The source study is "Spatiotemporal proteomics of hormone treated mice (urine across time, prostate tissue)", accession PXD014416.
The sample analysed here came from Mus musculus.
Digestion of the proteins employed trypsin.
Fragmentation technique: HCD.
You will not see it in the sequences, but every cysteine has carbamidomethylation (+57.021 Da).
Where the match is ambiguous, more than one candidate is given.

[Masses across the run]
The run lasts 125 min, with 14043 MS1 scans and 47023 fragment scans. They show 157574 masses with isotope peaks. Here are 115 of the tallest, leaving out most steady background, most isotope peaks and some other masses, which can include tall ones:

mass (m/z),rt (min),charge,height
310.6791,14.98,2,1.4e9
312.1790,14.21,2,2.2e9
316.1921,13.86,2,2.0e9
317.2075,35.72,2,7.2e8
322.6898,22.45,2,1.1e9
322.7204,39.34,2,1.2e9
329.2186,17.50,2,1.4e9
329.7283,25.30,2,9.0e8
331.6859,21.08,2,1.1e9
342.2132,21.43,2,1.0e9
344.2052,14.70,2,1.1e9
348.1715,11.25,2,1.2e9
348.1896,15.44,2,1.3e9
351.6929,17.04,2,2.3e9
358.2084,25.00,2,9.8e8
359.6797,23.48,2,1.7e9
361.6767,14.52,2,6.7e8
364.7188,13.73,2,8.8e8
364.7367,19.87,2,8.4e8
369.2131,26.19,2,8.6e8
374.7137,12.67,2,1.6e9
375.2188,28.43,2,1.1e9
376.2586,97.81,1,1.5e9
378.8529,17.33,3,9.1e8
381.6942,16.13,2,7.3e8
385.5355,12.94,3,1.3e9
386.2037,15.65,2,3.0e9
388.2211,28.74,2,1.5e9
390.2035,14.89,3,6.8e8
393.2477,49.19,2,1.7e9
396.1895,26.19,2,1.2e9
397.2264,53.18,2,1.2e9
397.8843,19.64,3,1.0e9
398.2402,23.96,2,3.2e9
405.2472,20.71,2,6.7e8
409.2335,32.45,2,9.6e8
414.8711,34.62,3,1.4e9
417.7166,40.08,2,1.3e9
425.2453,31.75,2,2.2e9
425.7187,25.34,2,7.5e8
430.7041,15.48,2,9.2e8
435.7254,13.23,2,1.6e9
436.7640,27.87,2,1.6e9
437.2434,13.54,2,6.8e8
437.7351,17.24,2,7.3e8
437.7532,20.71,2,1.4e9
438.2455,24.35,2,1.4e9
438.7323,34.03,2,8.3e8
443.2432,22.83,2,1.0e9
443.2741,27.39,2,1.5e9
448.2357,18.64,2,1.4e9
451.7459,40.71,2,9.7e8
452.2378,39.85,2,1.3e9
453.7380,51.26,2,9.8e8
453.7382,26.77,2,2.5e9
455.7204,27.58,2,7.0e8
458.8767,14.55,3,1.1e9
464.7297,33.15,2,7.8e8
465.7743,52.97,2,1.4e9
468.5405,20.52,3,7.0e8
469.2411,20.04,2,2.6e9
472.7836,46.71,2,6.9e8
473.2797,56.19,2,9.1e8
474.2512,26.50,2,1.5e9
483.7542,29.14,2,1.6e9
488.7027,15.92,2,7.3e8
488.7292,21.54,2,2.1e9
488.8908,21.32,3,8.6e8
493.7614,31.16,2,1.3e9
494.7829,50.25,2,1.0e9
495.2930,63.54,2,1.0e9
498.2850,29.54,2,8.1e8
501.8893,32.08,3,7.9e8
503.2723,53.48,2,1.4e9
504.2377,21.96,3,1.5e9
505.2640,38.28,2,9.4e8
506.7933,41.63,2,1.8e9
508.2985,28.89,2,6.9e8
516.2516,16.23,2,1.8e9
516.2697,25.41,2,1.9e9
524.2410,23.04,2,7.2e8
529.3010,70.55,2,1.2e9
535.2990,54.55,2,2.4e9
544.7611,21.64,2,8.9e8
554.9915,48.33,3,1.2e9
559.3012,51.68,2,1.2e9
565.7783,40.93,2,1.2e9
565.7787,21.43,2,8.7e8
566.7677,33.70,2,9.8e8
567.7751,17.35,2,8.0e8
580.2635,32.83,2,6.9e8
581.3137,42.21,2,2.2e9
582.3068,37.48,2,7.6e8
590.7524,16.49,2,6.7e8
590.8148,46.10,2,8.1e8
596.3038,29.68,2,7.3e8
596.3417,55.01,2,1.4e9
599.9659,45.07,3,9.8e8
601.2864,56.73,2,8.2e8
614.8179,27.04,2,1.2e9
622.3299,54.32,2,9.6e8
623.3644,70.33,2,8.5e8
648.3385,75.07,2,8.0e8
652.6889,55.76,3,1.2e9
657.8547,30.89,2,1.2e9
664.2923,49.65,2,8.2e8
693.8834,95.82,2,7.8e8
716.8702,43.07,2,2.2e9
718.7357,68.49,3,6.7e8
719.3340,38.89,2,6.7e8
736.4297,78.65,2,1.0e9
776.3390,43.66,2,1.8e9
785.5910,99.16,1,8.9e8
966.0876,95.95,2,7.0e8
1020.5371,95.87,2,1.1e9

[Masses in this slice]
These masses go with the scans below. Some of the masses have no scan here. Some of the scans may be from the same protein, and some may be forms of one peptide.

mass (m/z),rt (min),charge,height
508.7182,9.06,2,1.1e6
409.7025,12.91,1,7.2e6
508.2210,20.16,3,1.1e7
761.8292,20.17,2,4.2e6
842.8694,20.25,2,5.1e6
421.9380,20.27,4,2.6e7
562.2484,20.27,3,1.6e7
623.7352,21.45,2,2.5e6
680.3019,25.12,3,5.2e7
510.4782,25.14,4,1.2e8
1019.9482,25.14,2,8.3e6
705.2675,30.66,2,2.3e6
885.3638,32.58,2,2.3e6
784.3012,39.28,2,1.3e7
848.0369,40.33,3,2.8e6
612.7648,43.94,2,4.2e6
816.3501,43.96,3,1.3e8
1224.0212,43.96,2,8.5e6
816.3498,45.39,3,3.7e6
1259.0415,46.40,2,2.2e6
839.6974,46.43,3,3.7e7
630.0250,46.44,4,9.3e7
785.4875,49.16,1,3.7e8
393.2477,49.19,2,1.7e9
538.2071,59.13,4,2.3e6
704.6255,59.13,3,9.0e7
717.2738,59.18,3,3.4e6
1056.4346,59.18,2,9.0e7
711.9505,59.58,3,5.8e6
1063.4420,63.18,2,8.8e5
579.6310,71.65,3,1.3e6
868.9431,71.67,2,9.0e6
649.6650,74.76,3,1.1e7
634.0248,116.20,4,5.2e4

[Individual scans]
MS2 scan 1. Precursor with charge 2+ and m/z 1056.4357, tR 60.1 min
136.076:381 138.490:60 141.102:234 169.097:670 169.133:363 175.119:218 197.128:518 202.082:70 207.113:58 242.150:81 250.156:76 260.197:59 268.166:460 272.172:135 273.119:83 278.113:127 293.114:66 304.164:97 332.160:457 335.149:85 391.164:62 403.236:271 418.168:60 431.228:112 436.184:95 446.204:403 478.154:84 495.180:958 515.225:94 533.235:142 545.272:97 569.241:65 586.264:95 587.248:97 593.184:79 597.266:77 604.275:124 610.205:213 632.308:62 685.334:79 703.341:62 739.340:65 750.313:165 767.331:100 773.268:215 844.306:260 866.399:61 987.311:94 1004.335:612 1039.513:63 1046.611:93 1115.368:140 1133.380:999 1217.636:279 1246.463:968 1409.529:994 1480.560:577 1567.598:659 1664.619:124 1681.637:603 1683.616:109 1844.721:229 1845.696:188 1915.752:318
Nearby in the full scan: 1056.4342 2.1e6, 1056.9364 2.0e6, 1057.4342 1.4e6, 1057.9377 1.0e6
What each peak is: [(175.12, "y1"), (335.15, "y2"), (495.18, "y3"), (610.21, "y4"), (773.27, "y5"), (844.31, "y6"), (1004.34, "y7"), (1133.38, "y8"), (1246.46, "y9"), (1409.53, "y10"), (1480.56, "y11"), (1567.60, "y12"), (1681.64, "y13"), (1915.75, "y15"), (197.13, "b2"), (268.17, "b3"), (431.23, "b4"), (545.27, "b5"), (632.31, "b6"), (703.34, "b7"), (866.40, "b8"), (478.15, "y3-NH3"), (593.18, "y4-NH3"), (987.31, "y7-NH3"), (1115.37, "y8-H2O"), (1664.62, "y13-NH3"), (250.16, "b3-H2O"), (685.33, "b7-H2O"), (169.13, "a2"), (403.24, "a4"), (141.10, "internal PA-CO"), (169.10, "internal PA"), (202.08, "internal NS"), (273.12, "internal NSA"), (278.11, "internal YN"), (332.16, "internal PAY"), (436.18, "internal AYNS"), (446.20, "internal PAYN"), (533.24, "internal PAYNS"), (604.28, "internal PAYNSA"), (136.08, "Imm-Y")]
Assignment: VPAYNSAYIECAYDCCR
Est. probability: 0.99
Source protein: Mucin-2 (Fcgbpl1, E9PVG8)

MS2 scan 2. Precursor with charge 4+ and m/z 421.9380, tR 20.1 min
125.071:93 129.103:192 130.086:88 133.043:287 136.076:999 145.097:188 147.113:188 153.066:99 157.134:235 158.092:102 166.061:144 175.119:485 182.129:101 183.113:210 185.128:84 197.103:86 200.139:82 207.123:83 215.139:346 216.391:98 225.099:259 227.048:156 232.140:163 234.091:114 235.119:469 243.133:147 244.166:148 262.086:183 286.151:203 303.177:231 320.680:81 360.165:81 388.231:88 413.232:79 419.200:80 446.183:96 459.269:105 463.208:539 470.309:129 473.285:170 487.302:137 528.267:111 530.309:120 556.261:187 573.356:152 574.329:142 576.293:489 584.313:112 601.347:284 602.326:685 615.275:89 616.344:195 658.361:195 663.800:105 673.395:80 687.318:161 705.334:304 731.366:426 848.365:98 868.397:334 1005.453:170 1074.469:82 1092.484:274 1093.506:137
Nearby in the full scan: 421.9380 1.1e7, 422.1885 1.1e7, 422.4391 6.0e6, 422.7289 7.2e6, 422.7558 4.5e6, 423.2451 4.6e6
What each peak is: [(175.12, "y1"), (303.18, "y2"), (463.21, "y3"), (576.29, "y4"), (705.33, "y5"), (868.40, "y6"), (1005.45, "y7"), (1092.48, "y8"), (615.28, "y9++"), (663.80, "y10++"), (262.09, "b2"), (158.09, "y1-NH3"), (286.15, "y2-NH3"), (446.18, "y3-NH3"), (687.32, "y5-H2O"), (1074.47, "y8-H2O"), (234.09, "a2"), (419.20, "internal PPHS"), (556.26, "internal PPHSH"), (133.04, "Imm-C(cam)"), (136.08, "Imm-Y")]
Assignment: TCPPHSHYELCQR
Est. probability: 0.99
Source protein: Mucin-2 (Fcgbpl1, E9PVG8)

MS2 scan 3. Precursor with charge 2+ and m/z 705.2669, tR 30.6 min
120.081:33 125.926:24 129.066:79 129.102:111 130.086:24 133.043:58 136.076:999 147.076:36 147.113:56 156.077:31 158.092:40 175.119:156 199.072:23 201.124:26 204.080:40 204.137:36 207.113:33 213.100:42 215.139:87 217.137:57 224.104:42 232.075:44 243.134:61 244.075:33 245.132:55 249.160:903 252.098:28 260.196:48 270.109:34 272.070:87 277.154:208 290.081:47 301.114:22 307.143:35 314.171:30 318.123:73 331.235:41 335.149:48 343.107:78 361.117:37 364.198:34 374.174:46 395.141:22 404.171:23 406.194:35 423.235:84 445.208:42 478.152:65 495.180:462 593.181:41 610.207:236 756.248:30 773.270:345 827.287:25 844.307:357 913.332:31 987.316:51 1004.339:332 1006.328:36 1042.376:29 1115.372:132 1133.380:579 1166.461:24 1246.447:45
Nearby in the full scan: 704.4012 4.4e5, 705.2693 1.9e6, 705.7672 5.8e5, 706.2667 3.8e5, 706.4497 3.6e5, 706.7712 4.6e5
Relative to scan 1, the neutral mass is about 702.34 Da lighter. The peaks in common include that scan's y1, y2, y3, y4, y5, y6, y7 and y8.
What each peak is: [(175.12, "y1"), (335.15, "y2"), (495.18, "y3"), (610.21, "y4"), (773.27, "y5"), (844.31, "y6"), (1004.34, "y7"), (1133.38, "y8"), (277.15, "b2"), (406.19, "b3"), (158.09, "y1-NH3"), (318.12, "y2-NH3"), (478.15, "y3-NH3"), (593.18, "y4-NH3"), (756.25, "y5-NH3"), (827.29, "y6-NH3"), (987.32, "y7-NH3"), (1115.37, "y8-H2O"), (249.16, "a2"), (204.08, "internal CA-CO"), (215.14, "internal IE-CO"), (232.08, "internal CA"), (243.13, "internal IE"), (272.07, "internal EC-H2O"), (290.08, "internal EC"), (343.11, "internal ECA-H2O"), (361.12, "internal ECA"), (395.14, "internal CAY"), (133.04, "Imm-C(cam)"), (136.08, "Imm-Y")]
Assignment: YIECAYDCCR
Est. probability: 0.99
Source protein: Mucin-2 (Fcgbpl1, E9PVG8)

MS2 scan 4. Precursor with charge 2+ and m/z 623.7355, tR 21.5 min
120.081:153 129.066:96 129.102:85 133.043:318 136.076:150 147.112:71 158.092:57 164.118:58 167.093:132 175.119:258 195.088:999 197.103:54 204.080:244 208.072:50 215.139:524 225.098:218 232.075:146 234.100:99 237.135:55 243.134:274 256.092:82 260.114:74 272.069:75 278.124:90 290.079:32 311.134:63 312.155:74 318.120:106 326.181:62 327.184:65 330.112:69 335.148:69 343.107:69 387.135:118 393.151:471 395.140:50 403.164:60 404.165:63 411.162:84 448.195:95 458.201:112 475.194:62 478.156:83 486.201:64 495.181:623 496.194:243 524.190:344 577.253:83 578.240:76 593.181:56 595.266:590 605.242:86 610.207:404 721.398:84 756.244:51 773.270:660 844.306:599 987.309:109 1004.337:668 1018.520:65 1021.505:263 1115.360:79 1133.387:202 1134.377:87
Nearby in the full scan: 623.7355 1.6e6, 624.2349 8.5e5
Relative to scan 3, this peptide measures about 163.06 Da lighter. Shared peaks include that scan's y1, y2, y3, y4, y5, y6, y7 and y8. Shifted by that mass: scan 3's b3 to 243.13 (b2 here).
What each peak is: [(175.12, "y1"), (335.15, "y2"), (495.18, "y3"), (610.21, "y4"), (773.27, "y5"), (387.14, "y5++"), (844.31, "y6"), (1004.34, "y7"), (1133.39, "y8"), (243.13, "b2"), (403.16, "b3"), (158.09, "y1-NH3"), (318.12, "y2-NH3"), (478.16, "y3-NH3"), (593.18, "y4-NH3"), (756.24, "y5-NH3"), (987.31, "y7-NH3"), (1115.36, "y8-H2O"), (215.14, "a2"), (204.08, "internal CA-CO"), (232.08, "internal CA"), (272.07, "internal EC-H2O"), (290.08, "internal EC"), (395.14, "internal CAY"), (133.04, "Imm-C(cam)"), (136.08, "Imm-Y")]
Assignment: IECAYDCCR
Est. probability: 0.99
Source protein: Mucin-2 (Fcgbpl1, E9PVG8)

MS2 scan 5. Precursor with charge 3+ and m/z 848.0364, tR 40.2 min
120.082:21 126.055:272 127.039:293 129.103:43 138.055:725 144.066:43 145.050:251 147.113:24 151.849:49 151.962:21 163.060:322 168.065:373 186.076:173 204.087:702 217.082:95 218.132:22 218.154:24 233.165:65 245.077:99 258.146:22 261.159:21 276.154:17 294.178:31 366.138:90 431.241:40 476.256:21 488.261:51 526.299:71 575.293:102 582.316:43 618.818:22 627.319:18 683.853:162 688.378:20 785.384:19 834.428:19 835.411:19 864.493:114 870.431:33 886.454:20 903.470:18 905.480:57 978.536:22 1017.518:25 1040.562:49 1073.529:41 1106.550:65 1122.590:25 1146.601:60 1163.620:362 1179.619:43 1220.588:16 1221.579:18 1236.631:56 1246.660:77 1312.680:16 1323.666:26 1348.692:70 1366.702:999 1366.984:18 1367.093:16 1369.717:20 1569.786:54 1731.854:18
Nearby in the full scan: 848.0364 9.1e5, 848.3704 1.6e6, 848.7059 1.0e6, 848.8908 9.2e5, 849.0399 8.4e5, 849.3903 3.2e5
What each peak is: [(147.11, "y1"), (294.18, "y2"), (431.24, "y3"), (488.26, "y4"), (575.29, "y5"), (688.38, "y6"), (903.47, "y8"), (261.16, "b2"), (476.26, "b4"), (1017.52, "b9"), (129.10, "y1-H2O"), (233.17, "a2"), (138.06, "HexNAc fragment oxonium"), (144.07, "HexNAc fragment oxonium"), (168.07, "HexNAc-2H2O oxonium"), (186.08, "HexNAc-H2O oxonium"), (204.09, "HexNAc oxonium"), (366.14, "HexHexNAc oxonium"), (582.32, "Y0++"), (683.85, "Y1++"), (1163.62, "Y0"), (1366.70, "Y1"), (1569.79, "Y2"), (258.15, "internal ISG"), (120.08, "Imm-F")]
Assignment: IFTN[+1378.4757]ISGHFK
Est. probability: 0.90
Source protein: Mucin-2 (Fcgbpl1, E9PVG8)

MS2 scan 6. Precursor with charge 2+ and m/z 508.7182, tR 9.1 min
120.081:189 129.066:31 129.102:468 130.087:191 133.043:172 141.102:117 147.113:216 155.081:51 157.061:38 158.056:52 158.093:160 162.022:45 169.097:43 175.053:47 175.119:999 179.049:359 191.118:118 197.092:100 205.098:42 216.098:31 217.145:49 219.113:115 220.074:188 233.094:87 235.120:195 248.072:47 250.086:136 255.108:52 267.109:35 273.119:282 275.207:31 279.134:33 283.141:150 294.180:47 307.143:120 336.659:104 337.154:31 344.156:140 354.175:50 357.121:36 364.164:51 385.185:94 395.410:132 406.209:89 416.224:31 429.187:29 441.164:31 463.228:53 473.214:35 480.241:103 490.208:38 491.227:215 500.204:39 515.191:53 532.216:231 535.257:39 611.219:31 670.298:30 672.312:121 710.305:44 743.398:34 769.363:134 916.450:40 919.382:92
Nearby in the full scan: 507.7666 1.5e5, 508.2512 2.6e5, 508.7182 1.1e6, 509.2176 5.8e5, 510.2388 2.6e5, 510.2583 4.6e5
What each peak is: [(147.11, "y1"), (307.14, "y2"), (406.21, "y3"), (535.26, "y4"), (672.31, "y5"), (336.66, "y5++"), (769.36, "y6"), (385.19, "y6++"), (248.07, "b2"), (611.22, "b5"), (710.31, "b6"), (129.10, "y1-H2O"), (130.09, "y1-NH3"), (133.04, "a1"), (220.07, "a2"), (500.20, "prec-NH3++"), (364.16, "internal PHE"), (463.23, "internal PHEV")]
Assignment: CSPHEVCK
Est. probability: 0.99
Source protein: Mucin-2 (Fcgbpl1, E9PVG8)

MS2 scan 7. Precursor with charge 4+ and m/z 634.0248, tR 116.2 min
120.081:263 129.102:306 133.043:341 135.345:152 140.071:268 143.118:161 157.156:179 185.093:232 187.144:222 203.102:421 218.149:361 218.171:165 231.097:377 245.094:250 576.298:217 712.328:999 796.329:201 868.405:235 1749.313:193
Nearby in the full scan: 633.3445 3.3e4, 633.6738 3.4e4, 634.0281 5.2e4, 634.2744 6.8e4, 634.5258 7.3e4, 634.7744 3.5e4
What each peak is: [(576.30, "y4"), (868.41, "y6"), (712.33, "y11++"), (231.10, "b2"), (203.10, "a2"), (245.09, "internal PM[+15.9949]"), (133.04, "Imm-C(cam)")]
Assignment: TETLCPM[+15.9949]TCPPHSHYELCQR
Est. probability: 0.60
Lower-ranked matches: other - 0.40
Source protein: Mucin-2 (Fcgbpl1, E9PVG8), if the peptide is right

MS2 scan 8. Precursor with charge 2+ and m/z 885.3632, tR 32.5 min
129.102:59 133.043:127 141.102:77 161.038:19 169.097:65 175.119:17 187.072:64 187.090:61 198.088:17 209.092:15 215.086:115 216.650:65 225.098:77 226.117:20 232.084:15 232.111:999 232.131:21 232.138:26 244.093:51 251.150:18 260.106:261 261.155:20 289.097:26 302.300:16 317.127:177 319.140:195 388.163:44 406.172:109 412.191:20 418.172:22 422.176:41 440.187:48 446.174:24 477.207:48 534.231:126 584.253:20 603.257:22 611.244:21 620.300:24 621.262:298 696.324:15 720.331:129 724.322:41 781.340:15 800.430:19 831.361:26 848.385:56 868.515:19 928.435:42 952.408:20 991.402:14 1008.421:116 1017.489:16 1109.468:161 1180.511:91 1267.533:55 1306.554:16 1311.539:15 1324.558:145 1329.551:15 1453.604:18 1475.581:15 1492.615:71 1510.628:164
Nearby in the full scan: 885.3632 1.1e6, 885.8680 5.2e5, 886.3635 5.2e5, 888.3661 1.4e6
What each peak is: [(319.14, "y2"), (406.17, "y3"), (477.21, "y4"), (534.23, "y5"), (621.26, "y6"), (720.33, "y7"), (848.39, "y8"), (1008.42, "y9"), (1109.47, "y10"), (1180.51, "y11"), (1267.53, "y12"), (1324.56, "y13"), (1453.60, "y14"), (1510.63, "y15"), (260.11, "b2"), (317.13, "b3"), (446.17, "b4"), (388.16, "y3-H2O"), (603.26, "y6-H2O"), (831.36, "y8-NH3"), (991.40, "y9-NH3"), (1306.55, "y13-H2O"), (1492.62, "y15-H2O"), (133.04, "a1"), (232.11, "a2"), (187.07, "internal GE"), (225.10, "internal SH"), (244.09, "internal GEG"), (289.10, "internal CQ")]
Assignment: CVGEGSATCQVSGASHY
Est. probability: 0.99
Source protein: Mucin-2 (Fcgbpl1, E9PVG8)

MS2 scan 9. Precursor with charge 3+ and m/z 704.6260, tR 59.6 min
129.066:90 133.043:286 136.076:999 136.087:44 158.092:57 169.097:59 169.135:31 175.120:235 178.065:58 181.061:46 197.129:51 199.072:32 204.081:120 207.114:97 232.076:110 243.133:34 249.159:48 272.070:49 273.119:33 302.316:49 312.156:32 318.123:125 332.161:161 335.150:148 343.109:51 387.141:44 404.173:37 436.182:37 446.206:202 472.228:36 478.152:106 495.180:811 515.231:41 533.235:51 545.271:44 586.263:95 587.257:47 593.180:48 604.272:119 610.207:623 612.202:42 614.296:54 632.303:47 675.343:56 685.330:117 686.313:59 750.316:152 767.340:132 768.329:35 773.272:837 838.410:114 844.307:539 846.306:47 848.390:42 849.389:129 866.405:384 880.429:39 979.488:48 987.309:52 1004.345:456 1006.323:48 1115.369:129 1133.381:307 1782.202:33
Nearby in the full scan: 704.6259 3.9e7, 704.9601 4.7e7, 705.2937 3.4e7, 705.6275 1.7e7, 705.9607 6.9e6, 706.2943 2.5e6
Same neutral mass as scan 1, in a different charge state and at about the same time. Recurring here: scan 1's y1, y2, y3, y4, y5, y6, y7 and y8.
What each peak is: [(175.12, "y1"), (335.15, "y2"), (495.18, "y3"), (610.21, "y4"), (773.27, "y5"), (387.14, "y5++"), (844.31, "y6"), (1004.35, "y7"), (1133.38, "y8"), (197.13, "b2"), (545.27, "b5"), (632.30, "b6"), (866.41, "b8"), (979.49, "b9"), (158.09, "y1-NH3"), (318.12, "y2-NH3"), (478.15, "y3-NH3"), (593.18, "y4-NH3"), (987.31, "y7-NH3"), (1115.37, "y8-H2O"), (614.30, "b6-H2O"), (685.33, "b7-H2O"), (686.31, "b7-NH3"), (848.39, "b8-H2O"), (169.14, "a2"), (838.41, "a8"), (169.10, "internal PA"), (204.08, "internal CA-CO"), (232.08, "internal CA"), (243.13, "internal IE"), (273.12, "internal NSA"), (332.16, "internal PAY"), (436.18, "internal AYNS"), (446.21, "internal PAYN"), (533.24, "internal PAYNS"), (604.27, "internal PAYNSA"), (133.04, "Imm-C(cam)"), (136.08, "Imm-Y")]
Assignment: VPAYNSAYIECAYDCCR
Est. probability: 0.99
Source protein: Mucin-2 (Fcgbpl1, E9PVG8)

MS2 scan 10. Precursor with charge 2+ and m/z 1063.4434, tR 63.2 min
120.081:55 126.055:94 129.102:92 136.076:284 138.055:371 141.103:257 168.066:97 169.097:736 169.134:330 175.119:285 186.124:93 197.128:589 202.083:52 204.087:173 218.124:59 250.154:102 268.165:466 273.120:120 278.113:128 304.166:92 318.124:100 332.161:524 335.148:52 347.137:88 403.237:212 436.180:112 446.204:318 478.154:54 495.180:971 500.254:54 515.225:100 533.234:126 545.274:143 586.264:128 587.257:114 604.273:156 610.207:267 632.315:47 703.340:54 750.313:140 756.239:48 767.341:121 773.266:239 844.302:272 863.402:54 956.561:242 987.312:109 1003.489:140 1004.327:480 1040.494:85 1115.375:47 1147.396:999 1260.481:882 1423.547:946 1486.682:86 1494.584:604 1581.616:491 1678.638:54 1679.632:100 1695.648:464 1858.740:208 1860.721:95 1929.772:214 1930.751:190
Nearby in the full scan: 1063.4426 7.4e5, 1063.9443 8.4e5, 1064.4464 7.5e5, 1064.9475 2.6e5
Compared with scan 1, this peptide measures about 14.02 Da heavier. Shared peaks include that scan's b7, y1, y2, y3, y4, y5, y6 and y7. Shifted by that mass: that scan's y8 to 1147.40, y9 to 1260.48, y10 to 1423.55, y11 to 1494.58, y12 to 1581.62.
What each peak is: [(175.12, "y1"), (335.15, "y2"), (495.18, "y3"), (610.21, "y4"), (773.27, "y5"), (844.30, "y6"), (1004.33, "y7"), (1147.40, "y8"), (1260.48, "y9"), (1423.55, "y10"), (1494.58, "y11"), (1581.62, "y12"), (1695.65, "y13"), (1858.74, "y14"), (1929.77, "y15"), (197.13, "b2"), (268.17, "b3"), (545.27, "b5"), (703.34, "b7"), (318.12, "y2-NH3"), (478.15, "y3-NH3"), (756.24, "y5-NH3"), (987.31, "y7-NH3"), (1678.64, "y13-NH3"), (250.15, "b3-H2O"), (169.13, "a2"), (141.10, "internal PA-CO"), (169.10, "internal PA"), (202.08, "internal NS"), (273.12, "internal NSA"), (278.11, "internal YN"), (332.16, "internal PAY"), (436.18, "internal AYNS"), (446.20, "internal PAYN"), (533.23, "internal PAYNS"), (604.27, "internal PAYNSA"), (136.08, "Imm-Y"), (1679.63, "y13-NH3 M+1")]
Assignment: VPAYNSAYIE[+14.0157]CAYDCCR
Est. probability: 0.90
Source protein: Mucin-2 (Fcgbpl1, E9PVG8)

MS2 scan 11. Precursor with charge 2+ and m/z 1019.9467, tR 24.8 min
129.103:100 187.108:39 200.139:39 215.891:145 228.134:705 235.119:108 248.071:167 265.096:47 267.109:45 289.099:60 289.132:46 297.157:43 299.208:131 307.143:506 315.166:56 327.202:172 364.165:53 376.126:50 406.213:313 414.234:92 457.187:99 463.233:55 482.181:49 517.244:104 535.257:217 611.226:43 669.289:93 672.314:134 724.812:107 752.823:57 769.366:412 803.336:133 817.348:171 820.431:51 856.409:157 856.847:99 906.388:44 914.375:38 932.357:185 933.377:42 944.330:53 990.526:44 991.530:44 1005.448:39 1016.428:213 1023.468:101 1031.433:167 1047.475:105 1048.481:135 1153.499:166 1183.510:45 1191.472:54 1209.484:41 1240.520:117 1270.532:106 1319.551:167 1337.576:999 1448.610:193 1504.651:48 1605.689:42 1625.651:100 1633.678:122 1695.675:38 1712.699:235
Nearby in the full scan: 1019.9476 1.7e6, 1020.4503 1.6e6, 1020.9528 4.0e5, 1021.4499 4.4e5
Against scan 6, the neutral mass is about 1022.46 Da heavier. The peaks in common include scan 6's y2, y3, y4, y5 and y6. Moved by the same mass: that scan's b2 to 1270.53 (b12 here), b5 to 1633.68 (b15 here).
What each peak is: [(307.14, "y2"), (406.21, "y3"), (535.26, "y4"), (672.31, "y5"), (769.37, "y6"), (856.41, "y7"), (1016.43, "y8"), (1153.50, "y9"), (1240.52, "y10"), (1337.58, "y11"), (669.29, "y11++"), (1625.65, "y13"), (1712.70, "y14"), (856.85, "y14++"), (906.39, "y15++"), (228.13, "b3"), (327.20, "b4"), (414.23, "b5"), (1023.47, "b10"), (1183.51, "b11"), (1270.53, "b12"), (1504.65, "b14"), (752.82, "b14++"), (1633.68, "b15"), (817.35, "b15++"), (129.10, "y1-H2O"), (289.13, "y2-H2O"), (517.24, "y4-H2O"), (1319.55, "y11-H2O"), (1448.61, "y12-NH3"), (724.81, "y12-NH3++"), (1695.68, "y14-NH3"), (1005.45, "b10-H2O"), (200.14, "a3"), (299.21, "a4"), (1605.69, "a15"), (187.11, "internal VS"), (235.12, "internal PH"), (248.07, "internal SC"), (267.11, "internal HE"), (289.10, "internal CQ"), (364.17, "internal PHE"), (376.13, "internal SCQ"), (463.23, "internal PHEV"), (482.18, "internal PSHC")]
Assignment: GGLVSCQPSHCSPHEVCK
Est. probability: 0.99
Source protein: Mucin-2 (Fcgbpl1, E9PVG8)

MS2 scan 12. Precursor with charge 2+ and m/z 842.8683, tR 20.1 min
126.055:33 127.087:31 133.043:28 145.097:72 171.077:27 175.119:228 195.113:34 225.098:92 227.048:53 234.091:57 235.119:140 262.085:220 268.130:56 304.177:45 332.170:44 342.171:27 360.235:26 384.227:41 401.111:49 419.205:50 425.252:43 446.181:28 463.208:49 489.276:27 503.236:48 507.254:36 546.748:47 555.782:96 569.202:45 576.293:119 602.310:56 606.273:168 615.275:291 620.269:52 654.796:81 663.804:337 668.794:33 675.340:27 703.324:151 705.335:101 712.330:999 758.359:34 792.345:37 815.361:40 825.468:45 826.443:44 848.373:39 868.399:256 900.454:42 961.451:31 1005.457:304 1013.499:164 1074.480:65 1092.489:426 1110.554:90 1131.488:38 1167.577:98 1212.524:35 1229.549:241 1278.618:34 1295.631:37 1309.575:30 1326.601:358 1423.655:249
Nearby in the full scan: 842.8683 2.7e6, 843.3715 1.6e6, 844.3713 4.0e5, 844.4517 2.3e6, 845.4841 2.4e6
The same neutral mass as scan 2, at another charge and at about the same time. Shared peaks include scan 2's y3, y4, y5, y6, y7, y8, y9++ and y10++.
What each peak is: [(175.12, "y1"), (463.21, "y3"), (576.29, "y4"), (705.34, "y5"), (868.40, "y6"), (1005.46, "y7"), (503.24, "y7++"), (1092.49, "y8"), (546.75, "y8++"), (1229.55, "y9"), (615.28, "y9++"), (1326.60, "y10"), (663.80, "y10++"), (1423.66, "y11"), (712.33, "y11++"), (792.35, "y12++"), (262.09, "b2"), (446.18, "y3-NH3"), (1074.48, "y8-H2O"), (1212.52, "y9-NH3"), (606.27, "y9-H2O++"), (1309.58, "y10-NH3"), (654.80, "y10-H2O++"), (703.32, "y11-H2O++"), (234.09, "a2"), (195.11, "internal PP"), (225.10, "internal HS"), (235.12, "internal PH"), (332.17, "internal PPH"), (419.21, "internal PPHS"), (133.04, "Imm-C(cam)")]
Assignment: TCPPHSHYELCQR
Est. probability: 0.99
Source protein: Mucin-2 (Fcgbpl1, E9PVG8)

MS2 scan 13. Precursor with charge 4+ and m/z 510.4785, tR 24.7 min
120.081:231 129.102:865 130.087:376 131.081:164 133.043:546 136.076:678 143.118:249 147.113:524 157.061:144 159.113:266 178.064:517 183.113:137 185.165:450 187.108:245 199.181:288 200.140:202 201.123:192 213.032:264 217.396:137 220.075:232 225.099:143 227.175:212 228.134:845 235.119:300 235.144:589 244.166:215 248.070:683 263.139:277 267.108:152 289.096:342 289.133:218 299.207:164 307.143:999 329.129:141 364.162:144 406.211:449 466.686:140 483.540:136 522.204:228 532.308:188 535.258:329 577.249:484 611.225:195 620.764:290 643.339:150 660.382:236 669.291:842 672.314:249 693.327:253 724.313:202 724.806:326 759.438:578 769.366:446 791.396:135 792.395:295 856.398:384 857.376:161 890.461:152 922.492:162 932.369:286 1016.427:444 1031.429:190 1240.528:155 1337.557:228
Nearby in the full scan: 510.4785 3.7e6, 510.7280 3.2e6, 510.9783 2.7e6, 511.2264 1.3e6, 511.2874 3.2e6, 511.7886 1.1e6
The same neutral mass as scan 11, in a different charge state and at about the same time. Shared peaks include scan 11's y3, y4, y5, y6, y7, y8, y10 and y11++.
What each peak is: [(147.11, "y1"), (307.14, "y2"), (406.21, "y3"), (535.26, "y4"), (672.31, "y5"), (769.37, "y6"), (856.40, "y7"), (1016.43, "y8"), (577.25, "y9++"), (1240.53, "y10"), (620.76, "y10++"), (669.29, "y11++"), (228.13, "b3"), (129.10, "y1-H2O"), (130.09, "y1-NH3"), (289.13, "y2-H2O"), (724.31, "y12-H2O++"), (724.81, "y12-NH3++"), (200.14, "a3"), (364.16, "internal PHE"), (133.04, "Imm-C(cam)")]
Assignment: GGLVSCQPSHCSPHEVCK
Est. probability: 0.99
Source protein: Mucin-2 (Fcgbpl1, E9PVG8)

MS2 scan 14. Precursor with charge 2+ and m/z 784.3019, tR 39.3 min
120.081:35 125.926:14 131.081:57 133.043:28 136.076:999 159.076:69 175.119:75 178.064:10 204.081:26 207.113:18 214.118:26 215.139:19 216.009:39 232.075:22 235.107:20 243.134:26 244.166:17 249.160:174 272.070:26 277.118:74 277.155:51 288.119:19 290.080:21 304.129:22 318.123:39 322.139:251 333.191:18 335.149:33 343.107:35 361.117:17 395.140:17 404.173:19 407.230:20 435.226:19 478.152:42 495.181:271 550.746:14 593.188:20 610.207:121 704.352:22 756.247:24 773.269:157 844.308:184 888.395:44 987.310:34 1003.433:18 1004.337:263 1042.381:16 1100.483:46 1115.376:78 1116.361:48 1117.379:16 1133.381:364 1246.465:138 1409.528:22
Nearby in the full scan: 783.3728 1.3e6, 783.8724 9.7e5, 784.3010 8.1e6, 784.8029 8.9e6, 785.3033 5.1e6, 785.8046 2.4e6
Relative to scan 3, this peptide measures about 158.07 Da heavier. Shared peaks include that scan's y1, y2, y3, y4, y5, y6, y7 and y8. Shifted by that mass: that scan's b2 to 435.23 (b4 here).
What each peak is: [(175.12, "y1"), (335.15, "y2"), (495.18, "y3"), (610.21, "y4"), (773.27, "y5"), (844.31, "y6"), (1004.34, "y7"), (1133.38, "y8"), (1246.47, "y9"), (1409.53, "y10"), (159.08, "b2"), (322.14, "b3"), (435.23, "b4"), (318.12, "y2-NH3"), (478.15, "y3-NH3"), (756.25, "y5-NH3"), (987.31, "y7-NH3"), (1115.38, "y8-H2O"), (1116.36, "y8-NH3"), (304.13, "b3-H2O"), (131.08, "a2"), (407.23, "a4"), (204.08, "internal CA-CO"), (207.11, "internal AY-CO"), (215.14, "internal IE-CO"), (232.08, "internal CA"), (235.11, "internal AY"), (243.13, "internal IE"), (249.16, "internal YI-CO"), (272.07, "internal EC-H2O"), (277.16, "internal YI"), (290.08, "internal EC"), (343.11, "internal ECA-H2O"), (361.12, "internal ECA"), (395.14, "internal CAY"), (133.04, "Imm-C(cam)"), (136.08, "Imm-Y")]
Assignment: SAYIECAYDCCR
Est. probability: 0.99
Source protein: Mucin-2 (Fcgbpl1, E9PVG8)

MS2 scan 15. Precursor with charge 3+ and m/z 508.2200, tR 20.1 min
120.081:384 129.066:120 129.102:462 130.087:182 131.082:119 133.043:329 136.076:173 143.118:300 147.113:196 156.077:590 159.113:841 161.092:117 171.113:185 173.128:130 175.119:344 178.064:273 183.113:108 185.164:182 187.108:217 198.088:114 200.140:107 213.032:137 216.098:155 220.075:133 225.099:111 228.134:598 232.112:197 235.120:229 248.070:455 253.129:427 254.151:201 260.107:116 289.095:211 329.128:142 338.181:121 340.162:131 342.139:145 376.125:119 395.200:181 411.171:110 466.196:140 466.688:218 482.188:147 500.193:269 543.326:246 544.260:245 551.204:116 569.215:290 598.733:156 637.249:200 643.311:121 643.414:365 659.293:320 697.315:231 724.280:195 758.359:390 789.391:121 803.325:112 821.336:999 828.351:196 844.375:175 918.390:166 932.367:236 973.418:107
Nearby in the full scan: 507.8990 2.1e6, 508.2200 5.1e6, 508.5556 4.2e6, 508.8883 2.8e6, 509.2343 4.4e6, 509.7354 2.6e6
Against scan 11, the neutral mass is about 516.24 Da lighter. Recurring here: that scan's b3. Moved by the same mass: that scan's y5 to 156.08 (y1 here), y6 to 253.13 (y2 here), y7 to 340.16 (y3 here), y8 to 500.19 (y4 here), y9 to 637.25 (y5 here).
What each peak is: [(156.08, "y1"), (253.13, "y2"), (340.16, "y3"), (500.19, "y4"), (637.25, "y5"), (724.28, "y6"), (821.34, "y7"), (411.17, "y7++"), (598.73, "y10++"), (228.13, "b3"), (235.12, "y2-H2O"), (803.33, "y7-H2O"), (932.37, "y8-NH3"), (466.20, "y8-H2O++"), (466.69, "y8-NH3++"), (200.14, "a3"), (376.13, "internal SCQ"), (569.22, "internal PSHCS"), (133.04, "Imm-C(cam)")]
Assignment: GGLVSCQPSHCSPH
Est. probability: 0.99
Source protein: Mucin-2 (Fcgbpl1, E9PVG8)

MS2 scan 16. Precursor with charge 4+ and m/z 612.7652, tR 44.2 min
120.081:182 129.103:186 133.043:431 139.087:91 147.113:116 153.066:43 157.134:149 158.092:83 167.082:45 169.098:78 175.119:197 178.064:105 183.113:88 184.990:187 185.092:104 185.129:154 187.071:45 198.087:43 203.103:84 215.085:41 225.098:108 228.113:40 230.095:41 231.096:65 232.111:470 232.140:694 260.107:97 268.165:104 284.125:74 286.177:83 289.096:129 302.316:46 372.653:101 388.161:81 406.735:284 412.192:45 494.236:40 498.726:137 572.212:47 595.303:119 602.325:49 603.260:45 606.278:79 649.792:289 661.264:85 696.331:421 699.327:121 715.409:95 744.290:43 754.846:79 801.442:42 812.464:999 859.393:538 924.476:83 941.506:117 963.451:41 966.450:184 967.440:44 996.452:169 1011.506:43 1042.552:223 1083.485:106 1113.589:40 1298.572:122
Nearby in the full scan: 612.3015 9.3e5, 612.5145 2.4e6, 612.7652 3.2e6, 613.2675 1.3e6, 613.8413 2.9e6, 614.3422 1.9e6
What each peak is: [(175.12, "y1"), (232.14, "y2"), (494.24, "y4"), (696.33, "y6"), (859.39, "y7"), (996.45, "y8"), (498.73, "y8++"), (1083.49, "y9"), (606.28, "y11++"), (1298.57, "y12"), (649.79, "y12++"), (699.33, "y13++"), (260.11, "b2"), (661.26, "b7"), (158.09, "y1-NH3"), (754.85, "y14-NH3++"), (572.21, "b6-H2O"), (133.04, "a1"), (232.11, "a2"), (185.09, "internal TT-H2O"), (187.07, "internal GE"), (203.10, "internal TT"), (225.10, "internal SH"), (289.10, "internal CQ"), (388.16, "internal SHY"), (120.08, "Imm-F")]
Assignment: CVGEGSATCQVSGASHYTTFDGR picked at isotope +1
Est. probability: 0.99
Source protein: Mucin-2 (Fcgbpl1, E9PVG8)

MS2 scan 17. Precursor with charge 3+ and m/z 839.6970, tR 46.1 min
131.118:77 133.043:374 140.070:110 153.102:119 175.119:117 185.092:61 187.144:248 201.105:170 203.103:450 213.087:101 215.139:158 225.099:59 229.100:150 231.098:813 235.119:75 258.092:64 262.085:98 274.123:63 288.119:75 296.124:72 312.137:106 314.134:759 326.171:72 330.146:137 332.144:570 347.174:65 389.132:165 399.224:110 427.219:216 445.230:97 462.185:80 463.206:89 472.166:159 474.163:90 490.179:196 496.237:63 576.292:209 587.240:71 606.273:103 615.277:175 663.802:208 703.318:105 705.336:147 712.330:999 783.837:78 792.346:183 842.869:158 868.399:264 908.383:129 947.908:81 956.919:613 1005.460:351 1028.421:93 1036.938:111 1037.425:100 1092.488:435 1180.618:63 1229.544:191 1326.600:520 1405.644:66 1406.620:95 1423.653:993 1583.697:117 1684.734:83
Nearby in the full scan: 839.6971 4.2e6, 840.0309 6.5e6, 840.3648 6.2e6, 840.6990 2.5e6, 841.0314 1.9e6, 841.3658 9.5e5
Relative to scan 2, the neutral mass is about 832.35 Da heavier. Recurring here: that scan's y3, y4, y5, y6, y7, y8, y9++ and y10++.
What each peak is: [(175.12, "y1"), (463.21, "y3"), (576.29, "y4"), (705.34, "y5"), (868.40, "y6"), (1005.46, "y7"), (1092.49, "y8"), (1229.54, "y9"), (615.28, "y9++"), (1326.60, "y10"), (663.80, "y10++"), (1423.65, "y11"), (712.33, "y11++"), (1583.70, "y12"), (792.35, "y12++"), (1684.73, "y13"), (842.87, "y13++"), (908.38, "y14++"), (956.92, "y15++"), (1036.94, "y16++"), (231.10, "b2"), (332.14, "b3"), (445.23, "b4"), (606.27, "y9-H2O++"), (1405.64, "y11-H2O"), (1406.62, "y11-NH3"), (703.32, "y11-H2O++"), (783.84, "y12-NH3++"), (947.91, "y15-H2O++"), (1028.42, "y16-NH3++"), (213.09, "b2-H2O"), (314.13, "b3-H2O"), (427.22, "b4-H2O"), (203.10, "a2"), (187.14, "internal TL-CO"), (201.11, "internal PM-CO"), (215.14, "internal TL"), (225.10, "internal HS"), (229.10, "internal PM"), (235.12, "internal PH"), (258.09, "internal CP"), (262.09, "internal TC"), (274.12, "internal LC"), (312.14, "internal PMT-H2O"), (330.15, "internal PMT"), (389.13, "internal CPM"), (490.18, "internal CPMT"), (133.04, "Imm-C(cam)")]
Assignment: TETLCPMTCPPHSHYELCQR
Est. probability: 0.99
Source protein: Mucin-2 (Fcgbpl1, E9PVG8)

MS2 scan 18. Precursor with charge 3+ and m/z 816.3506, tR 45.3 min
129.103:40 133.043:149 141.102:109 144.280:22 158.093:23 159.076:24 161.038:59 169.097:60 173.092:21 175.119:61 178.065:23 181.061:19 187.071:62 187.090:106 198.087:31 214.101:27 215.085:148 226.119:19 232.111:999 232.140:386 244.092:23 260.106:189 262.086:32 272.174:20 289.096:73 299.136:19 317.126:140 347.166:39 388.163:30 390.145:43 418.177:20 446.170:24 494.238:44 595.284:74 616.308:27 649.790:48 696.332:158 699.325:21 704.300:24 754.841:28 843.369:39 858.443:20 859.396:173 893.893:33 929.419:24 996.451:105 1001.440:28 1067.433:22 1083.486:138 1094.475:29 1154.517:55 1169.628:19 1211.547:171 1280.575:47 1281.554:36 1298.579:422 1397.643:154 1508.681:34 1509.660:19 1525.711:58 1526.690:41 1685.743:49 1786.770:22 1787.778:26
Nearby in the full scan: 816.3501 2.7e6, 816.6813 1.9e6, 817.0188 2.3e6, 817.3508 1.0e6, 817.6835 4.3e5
Relative to scan 8, the neutral mass is about 677.32 Da heavier. Recurring here: scan 8's b2, b3 and b4. Shifted by that mass: scan 8's y2 to 996.45 (y8 here), y3 to 1083.49 (y9 here), y4 to 1154.52 (y10 here), y5 to 1211.55 (y11 here), y6 to 1298.58 (y12 here).
What each peak is: [(175.12, "y1"), (232.14, "y2"), (347.17, "y3"), (494.24, "y4"), (595.28, "y5"), (696.33, "y6"), (859.40, "y7"), (996.45, "y8"), (1083.49, "y9"), (1154.52, "y10"), (1211.55, "y11"), (1298.58, "y12"), (649.79, "y12++"), (1397.64, "y13"), (699.33, "y13++"), (1525.71, "y14"), (1685.74, "y15"), (843.37, "y15++"), (1786.77, "y16"), (893.89, "y16++"), (929.42, "y17++"), (1001.44, "y19++"), (1094.48, "y21++"), (260.11, "b2"), (317.13, "b3"), (446.17, "b4"), (158.09, "y1-NH3"), (1280.58, "y12-H2O"), (1281.55, "y12-NH3"), (1508.68, "y14-NH3"), (754.84, "y14-NH3++"), (133.04, "a1"), (232.11, "a2"), (418.18, "a4"), (159.08, "internal SA"), (173.09, "internal AT"), (187.07, "internal GE"), (244.09, "internal GEG"), (262.09, "internal TC"), (289.10, "internal CQ"), (388.16, "internal CQV"), (390.15, "internal TCQ"), (1787.78, "y16 M+1")]
Assignment: CVGEGSATCQVSGASHYTTFDGR
Est. probability: 0.99
Source protein: Mucin-2 (Fcgbpl1, E9PVG8)

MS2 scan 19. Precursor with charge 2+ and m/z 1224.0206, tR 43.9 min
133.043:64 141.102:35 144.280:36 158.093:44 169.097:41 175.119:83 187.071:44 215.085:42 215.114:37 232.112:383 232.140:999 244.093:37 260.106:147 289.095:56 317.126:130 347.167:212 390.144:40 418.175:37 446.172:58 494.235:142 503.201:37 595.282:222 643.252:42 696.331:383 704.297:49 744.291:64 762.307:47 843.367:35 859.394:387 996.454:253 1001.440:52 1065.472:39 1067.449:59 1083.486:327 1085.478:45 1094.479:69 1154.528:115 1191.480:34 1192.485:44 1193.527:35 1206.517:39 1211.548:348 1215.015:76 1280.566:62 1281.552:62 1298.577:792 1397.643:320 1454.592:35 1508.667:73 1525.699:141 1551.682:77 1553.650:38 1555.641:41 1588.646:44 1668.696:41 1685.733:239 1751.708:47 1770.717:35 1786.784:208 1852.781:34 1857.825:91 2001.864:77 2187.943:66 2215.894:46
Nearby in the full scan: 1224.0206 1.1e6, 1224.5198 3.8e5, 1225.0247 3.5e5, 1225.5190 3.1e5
Same neutral mass as scan 18, at another charge. Recurring here: that scan's y12, y13, y14, y15, y15++, y16, y19++ and y21++.
What each peak is: [(175.12, "y1"), (232.14, "y2"), (347.17, "y3"), (494.24, "y4"), (595.28, "y5"), (696.33, "y6"), (859.39, "y7"), (996.45, "y8"), (1083.49, "y9"), (1154.53, "y10"), (1211.55, "y11"), (1298.58, "y12"), (1397.64, "y13"), (1525.70, "y14"), (1685.73, "y15"), (843.37, "y15++"), (1786.78, "y16"), (1857.83, "y17"), (2001.86, "y19"), (1001.44, "y19++"), (2187.94, "y21"), (1094.48, "y21++"), (260.11, "b2"), (317.13, "b3"), (446.17, "b4"), (762.31, "b8"), (1588.65, "b16"), (1751.71, "b17"), (1852.78, "b18"), (2215.89, "b21"), (158.09, "y1-NH3"), (215.11, "y2-NH3"), (1065.47, "y9-H2O"), (1193.53, "y11-H2O"), (1280.57, "y12-H2O"), (1281.55, "y12-NH3"), (1508.67, "y14-NH3"), (1668.70, "y15-NH3"), (1085.48, "y21-H2O++"), (643.25, "b7-H2O"), (744.29, "b8-H2O"), (133.04, "a1"), (232.11, "a2"), (418.18, "a4"), (1215.02, "prec-H2O++"), (187.07, "internal GE"), (244.09, "internal GEG"), (289.10, "internal CQ"), (390.14, "internal TCQ")]
Assignment: CVGEGSATCQVSGASHYTTFDGR
Est. probability: 0.99
Source protein: Mucin-2 (Fcgbpl1, E9PVG8)

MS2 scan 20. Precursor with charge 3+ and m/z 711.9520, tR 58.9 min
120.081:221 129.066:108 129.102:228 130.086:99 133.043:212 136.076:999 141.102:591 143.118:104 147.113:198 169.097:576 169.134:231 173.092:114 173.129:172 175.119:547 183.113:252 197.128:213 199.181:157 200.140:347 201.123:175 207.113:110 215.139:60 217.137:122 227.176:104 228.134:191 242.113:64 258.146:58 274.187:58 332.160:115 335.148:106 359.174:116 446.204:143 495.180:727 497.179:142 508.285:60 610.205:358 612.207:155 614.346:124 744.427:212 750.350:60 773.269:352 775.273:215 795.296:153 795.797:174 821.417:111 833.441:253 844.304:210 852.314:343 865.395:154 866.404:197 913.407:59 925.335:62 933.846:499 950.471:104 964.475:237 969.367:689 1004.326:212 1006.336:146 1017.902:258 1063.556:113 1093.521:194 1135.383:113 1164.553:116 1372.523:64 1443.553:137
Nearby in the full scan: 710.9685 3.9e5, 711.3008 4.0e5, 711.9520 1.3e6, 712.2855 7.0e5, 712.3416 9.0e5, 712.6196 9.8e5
Relative to scan 1, this peptide measures about 21.98 Da heavier. Recurring here: scan 1's b8, y1, y2, y3, y4, y5, y6 and y7.
What each peak is: [(175.12, "y1"), (335.15, "y2"), (495.18, "y3"), (610.21, "y4"), (773.27, "y5"), (844.30, "y6"), (1004.33, "y7"), (795.30, "y12++"), (852.31, "y13++"), (933.85, "y14++"), (969.37, "y15++"), (1017.90, "y16++"), (197.13, "b2"), (866.40, "b8"), (925.34, "y14-NH3++"), (169.13, "a2"), (141.10, "internal PA-CO"), (169.10, "internal PA"), (332.16, "internal PAY"), (446.20, "internal PAYN"), (133.04, "Imm-C(cam)"), (136.08, "Imm-Y"), (795.80, "y12++ M+1")]
Assignment: VPAYNSAYIECAYDCCR, carrying a sodium ion in place of a proton (+21.982 Da) at an undetermined site
Est. probability: 0.90
Source protein: Mucin-2 (Fcgbpl1, E9PVG8)

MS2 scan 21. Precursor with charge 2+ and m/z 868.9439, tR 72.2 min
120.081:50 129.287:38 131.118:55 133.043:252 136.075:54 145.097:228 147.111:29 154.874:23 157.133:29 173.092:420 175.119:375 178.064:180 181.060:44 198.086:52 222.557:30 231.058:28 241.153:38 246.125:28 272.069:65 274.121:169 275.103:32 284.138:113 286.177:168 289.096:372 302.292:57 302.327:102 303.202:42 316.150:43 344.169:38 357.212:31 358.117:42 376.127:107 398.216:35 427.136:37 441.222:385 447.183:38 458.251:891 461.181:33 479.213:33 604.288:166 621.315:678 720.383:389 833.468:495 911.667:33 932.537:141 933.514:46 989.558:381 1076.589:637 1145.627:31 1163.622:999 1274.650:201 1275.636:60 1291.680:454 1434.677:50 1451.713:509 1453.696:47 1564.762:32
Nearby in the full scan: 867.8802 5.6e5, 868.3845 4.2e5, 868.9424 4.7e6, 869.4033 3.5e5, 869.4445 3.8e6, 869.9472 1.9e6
What each peak is: [(175.12, "y1"), (458.25, "y3"), (621.32, "y4"), (720.38, "y5"), (833.47, "y6"), (932.54, "y7"), (989.56, "y8"), (1076.59, "y9"), (1163.62, "y10"), (1291.68, "y11"), (1451.71, "y12"), (173.09, "b2"), (286.18, "b3"), (344.17, "y2-NH3"), (441.22, "y3-NH3"), (604.29, "y4-NH3"), (1274.65, "y11-NH3"), (1434.68, "y12-NH3"), (145.10, "a2"), (246.13, "internal IC-CO"), (274.12, "internal IC"), (284.14, "internal PW"), (289.10, "internal CQ"), (357.21, "internal SGVI"), (358.12, "internal CQS-H2O"), (376.13, "internal CQS"), (133.04, "Imm-C(cam)"), (136.08, "Imm-Y")]
Assignment: TAICQSSGVIVYPWR
Est. probability: 0.99
Source protein: Mucin-2 (Fcgbpl1, E9PVG8)

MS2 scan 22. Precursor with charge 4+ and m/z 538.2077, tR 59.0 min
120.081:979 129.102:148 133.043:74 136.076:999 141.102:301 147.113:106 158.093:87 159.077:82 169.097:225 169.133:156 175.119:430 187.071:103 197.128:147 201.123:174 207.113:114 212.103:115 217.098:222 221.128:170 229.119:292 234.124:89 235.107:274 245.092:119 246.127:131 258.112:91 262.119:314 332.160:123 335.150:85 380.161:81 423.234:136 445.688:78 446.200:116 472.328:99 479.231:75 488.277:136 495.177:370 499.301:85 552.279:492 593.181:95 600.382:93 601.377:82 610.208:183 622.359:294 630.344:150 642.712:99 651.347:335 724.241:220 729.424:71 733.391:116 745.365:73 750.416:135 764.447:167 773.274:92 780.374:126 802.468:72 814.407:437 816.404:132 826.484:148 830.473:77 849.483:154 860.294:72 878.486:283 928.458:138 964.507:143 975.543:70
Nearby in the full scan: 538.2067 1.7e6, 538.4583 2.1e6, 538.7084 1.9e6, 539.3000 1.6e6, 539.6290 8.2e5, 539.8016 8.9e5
Relative to scan 1, the neutral mass is about 37.94 Da heavier. Recurring here: scan 1's b2, y1, y2, y3, y4 and y5.
What each peak is: [(175.12, "y1"), (335.15, "y2"), (495.18, "y3"), (610.21, "y4"), (773.27, "y5"), (642.71, "y9++"), (724.24, "y10++"), (860.29, "y13++"), (197.13, "b2"), (158.09, "y1-NH3"), (593.18, "y4-NH3"), (169.13, "a2"), (332.16, "internal PAY"), (133.04, "Imm-C(cam)"), (136.08, "Imm-Y")]
Assignment: VPAYNSAYIECAYDCCR and a calcium ion in place of two protons (+37.947 Da), position not fixed by the fragments
Est. probability: 0.90
Source protein: Mucin-2 (Fcgbpl1, E9PVG8)

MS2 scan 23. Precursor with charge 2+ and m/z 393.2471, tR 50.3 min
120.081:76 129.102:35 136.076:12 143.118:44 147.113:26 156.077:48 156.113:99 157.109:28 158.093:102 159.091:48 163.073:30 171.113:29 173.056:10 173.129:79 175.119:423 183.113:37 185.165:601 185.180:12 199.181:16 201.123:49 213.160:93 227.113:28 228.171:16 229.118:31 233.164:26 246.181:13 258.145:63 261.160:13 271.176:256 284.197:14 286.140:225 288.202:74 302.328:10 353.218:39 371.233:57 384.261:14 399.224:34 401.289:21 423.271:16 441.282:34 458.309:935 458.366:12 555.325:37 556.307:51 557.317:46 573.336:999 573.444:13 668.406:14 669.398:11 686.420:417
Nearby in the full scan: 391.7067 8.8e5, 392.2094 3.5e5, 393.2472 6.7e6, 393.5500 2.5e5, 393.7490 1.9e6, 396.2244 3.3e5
What each peak is: [(175.12, "y1"), (288.20, "y2"), (401.29, "y3"), (458.31, "y4"), (573.34, "y5"), (686.42, "y6"), (213.16, "b2"), (157.11, "y1-H2O"), (158.09, "y1-NH3"), (271.18, "y2-NH3"), (384.26, "y3-NH3"), (441.28, "y4-NH3"), (555.33, "y5-H2O"), (556.31, "y5-NH3"), (668.41, "y6-H2O"), (669.40, "y6-NH3"), (185.17, "a2"), (143.12, "internal GI-CO"), (171.11, "internal GI"), (173.06, "internal DG"), (201.12, "internal LD-CO"), (229.12, "internal LD"), (284.20, "internal GIL"), (286.14, "internal LDG"), (399.22, "internal LDGI")]
Assignment: VLDGILR
Est. probability: 0.99
Source protein: Mucin-2 (Fcgbpl1, E9PVG8)

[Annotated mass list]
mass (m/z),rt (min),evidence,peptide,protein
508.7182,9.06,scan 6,CSPHEVCK,Fcgbpl1
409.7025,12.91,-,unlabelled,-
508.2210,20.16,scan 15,GGLVSCQPSHCSPH,Fcgbpl1
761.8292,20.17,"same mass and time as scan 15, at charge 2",GGLVSCQPSHCSPH,Fcgbpl1
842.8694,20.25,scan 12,TCPPHSHYELCQR,Fcgbpl1
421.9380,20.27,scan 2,TCPPHSHYELCQR,Fcgbpl1
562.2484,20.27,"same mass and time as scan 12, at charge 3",TCPPHSHYELCQR,Fcgbpl1
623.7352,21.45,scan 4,IECAYDCCR,Fcgbpl1
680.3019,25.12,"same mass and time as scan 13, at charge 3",GGLVSCQPSHCSPHEVCK,Fcgbpl1
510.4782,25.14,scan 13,GGLVSCQPSHCSPHEVCK,Fcgbpl1
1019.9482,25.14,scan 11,GGLVSCQPSHCSPHEVCK,Fcgbpl1
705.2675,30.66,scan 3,YIECAYDCCR,Fcgbpl1
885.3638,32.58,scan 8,CVGEGSATCQVSGASHY,Fcgbpl1
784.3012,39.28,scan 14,SAYIECAYDCCR,Fcgbpl1
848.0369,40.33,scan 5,IFTN[+1378.4757]ISGHFK,Fcgbpl1
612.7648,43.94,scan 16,CVGEGSATCQVSGASHYTTFDGR picked at isotope +1,Fcgbpl1
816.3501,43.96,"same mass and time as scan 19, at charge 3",CVGEGSATCQVSGASHYTTFDGR,Fcgbpl1
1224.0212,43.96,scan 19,CVGEGSATCQVSGASHYTTFDGR,Fcgbpl1
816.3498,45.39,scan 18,CVGEGSATCQVSGASHYTTFDGR,Fcgbpl1
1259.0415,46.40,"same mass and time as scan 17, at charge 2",TETLCPMTCPPHSHYELCQR,Fcgbpl1
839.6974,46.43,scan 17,TETLCPMTCPPHSHYELCQR,Fcgbpl1
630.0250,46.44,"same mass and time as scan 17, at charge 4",TETLCPMTCPPHSHYELCQR,Fcgbpl1
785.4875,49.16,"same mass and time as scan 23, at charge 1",VLDGILR,Fcgbpl1
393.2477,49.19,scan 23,VLDGILR,Fcgbpl1
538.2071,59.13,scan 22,VPAYNSAYIECAYDCCR with a calcium ion in place of two protons (+37.947 Da) (unlocalised),Fcgbpl1
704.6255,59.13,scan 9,VPAYNSAYIECAYDCCR,Fcgbpl1
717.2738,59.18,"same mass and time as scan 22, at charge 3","VPAYNSAYIECAYDCCR plus a calcium ion in place of two protons (+37.947 Da), site not determined",Fcgbpl1
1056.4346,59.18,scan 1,VPAYNSAYIECAYDCCR,Fcgbpl1
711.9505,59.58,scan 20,VPAYNSAYIECAYDCCR + a sodium ion in place of a proton (+21.982 Da) (site open),Fcgbpl1
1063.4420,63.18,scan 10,VPAYNSAYIE[+14.0157]CAYDCCR,Fcgbpl1
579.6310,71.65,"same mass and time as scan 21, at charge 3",TAICQSSGVIVYPWR,Fcgbpl1
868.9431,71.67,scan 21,TAICQSSGVIVYPWR,Fcgbpl1
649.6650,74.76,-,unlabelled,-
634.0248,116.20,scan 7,TETLCPM[+15.9949]TCPPHSHYELCQR (uncertain),"Fcgbpl1, if the peptide is right"

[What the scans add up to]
- Scans 1, 2, 3, 4, 5, 6, 8, 9, 10, 11, 12, 13, 14, 15, 16, 17, 18, 19, 20, 21, 22 and 23: 14 peptides of Mucin-2 (Fcgbpl1, E9PVG8). These scans cover residues 649-658, 663-679, 695-729 and 801-848 of its 2581 residues. Scan 7 may belong here too.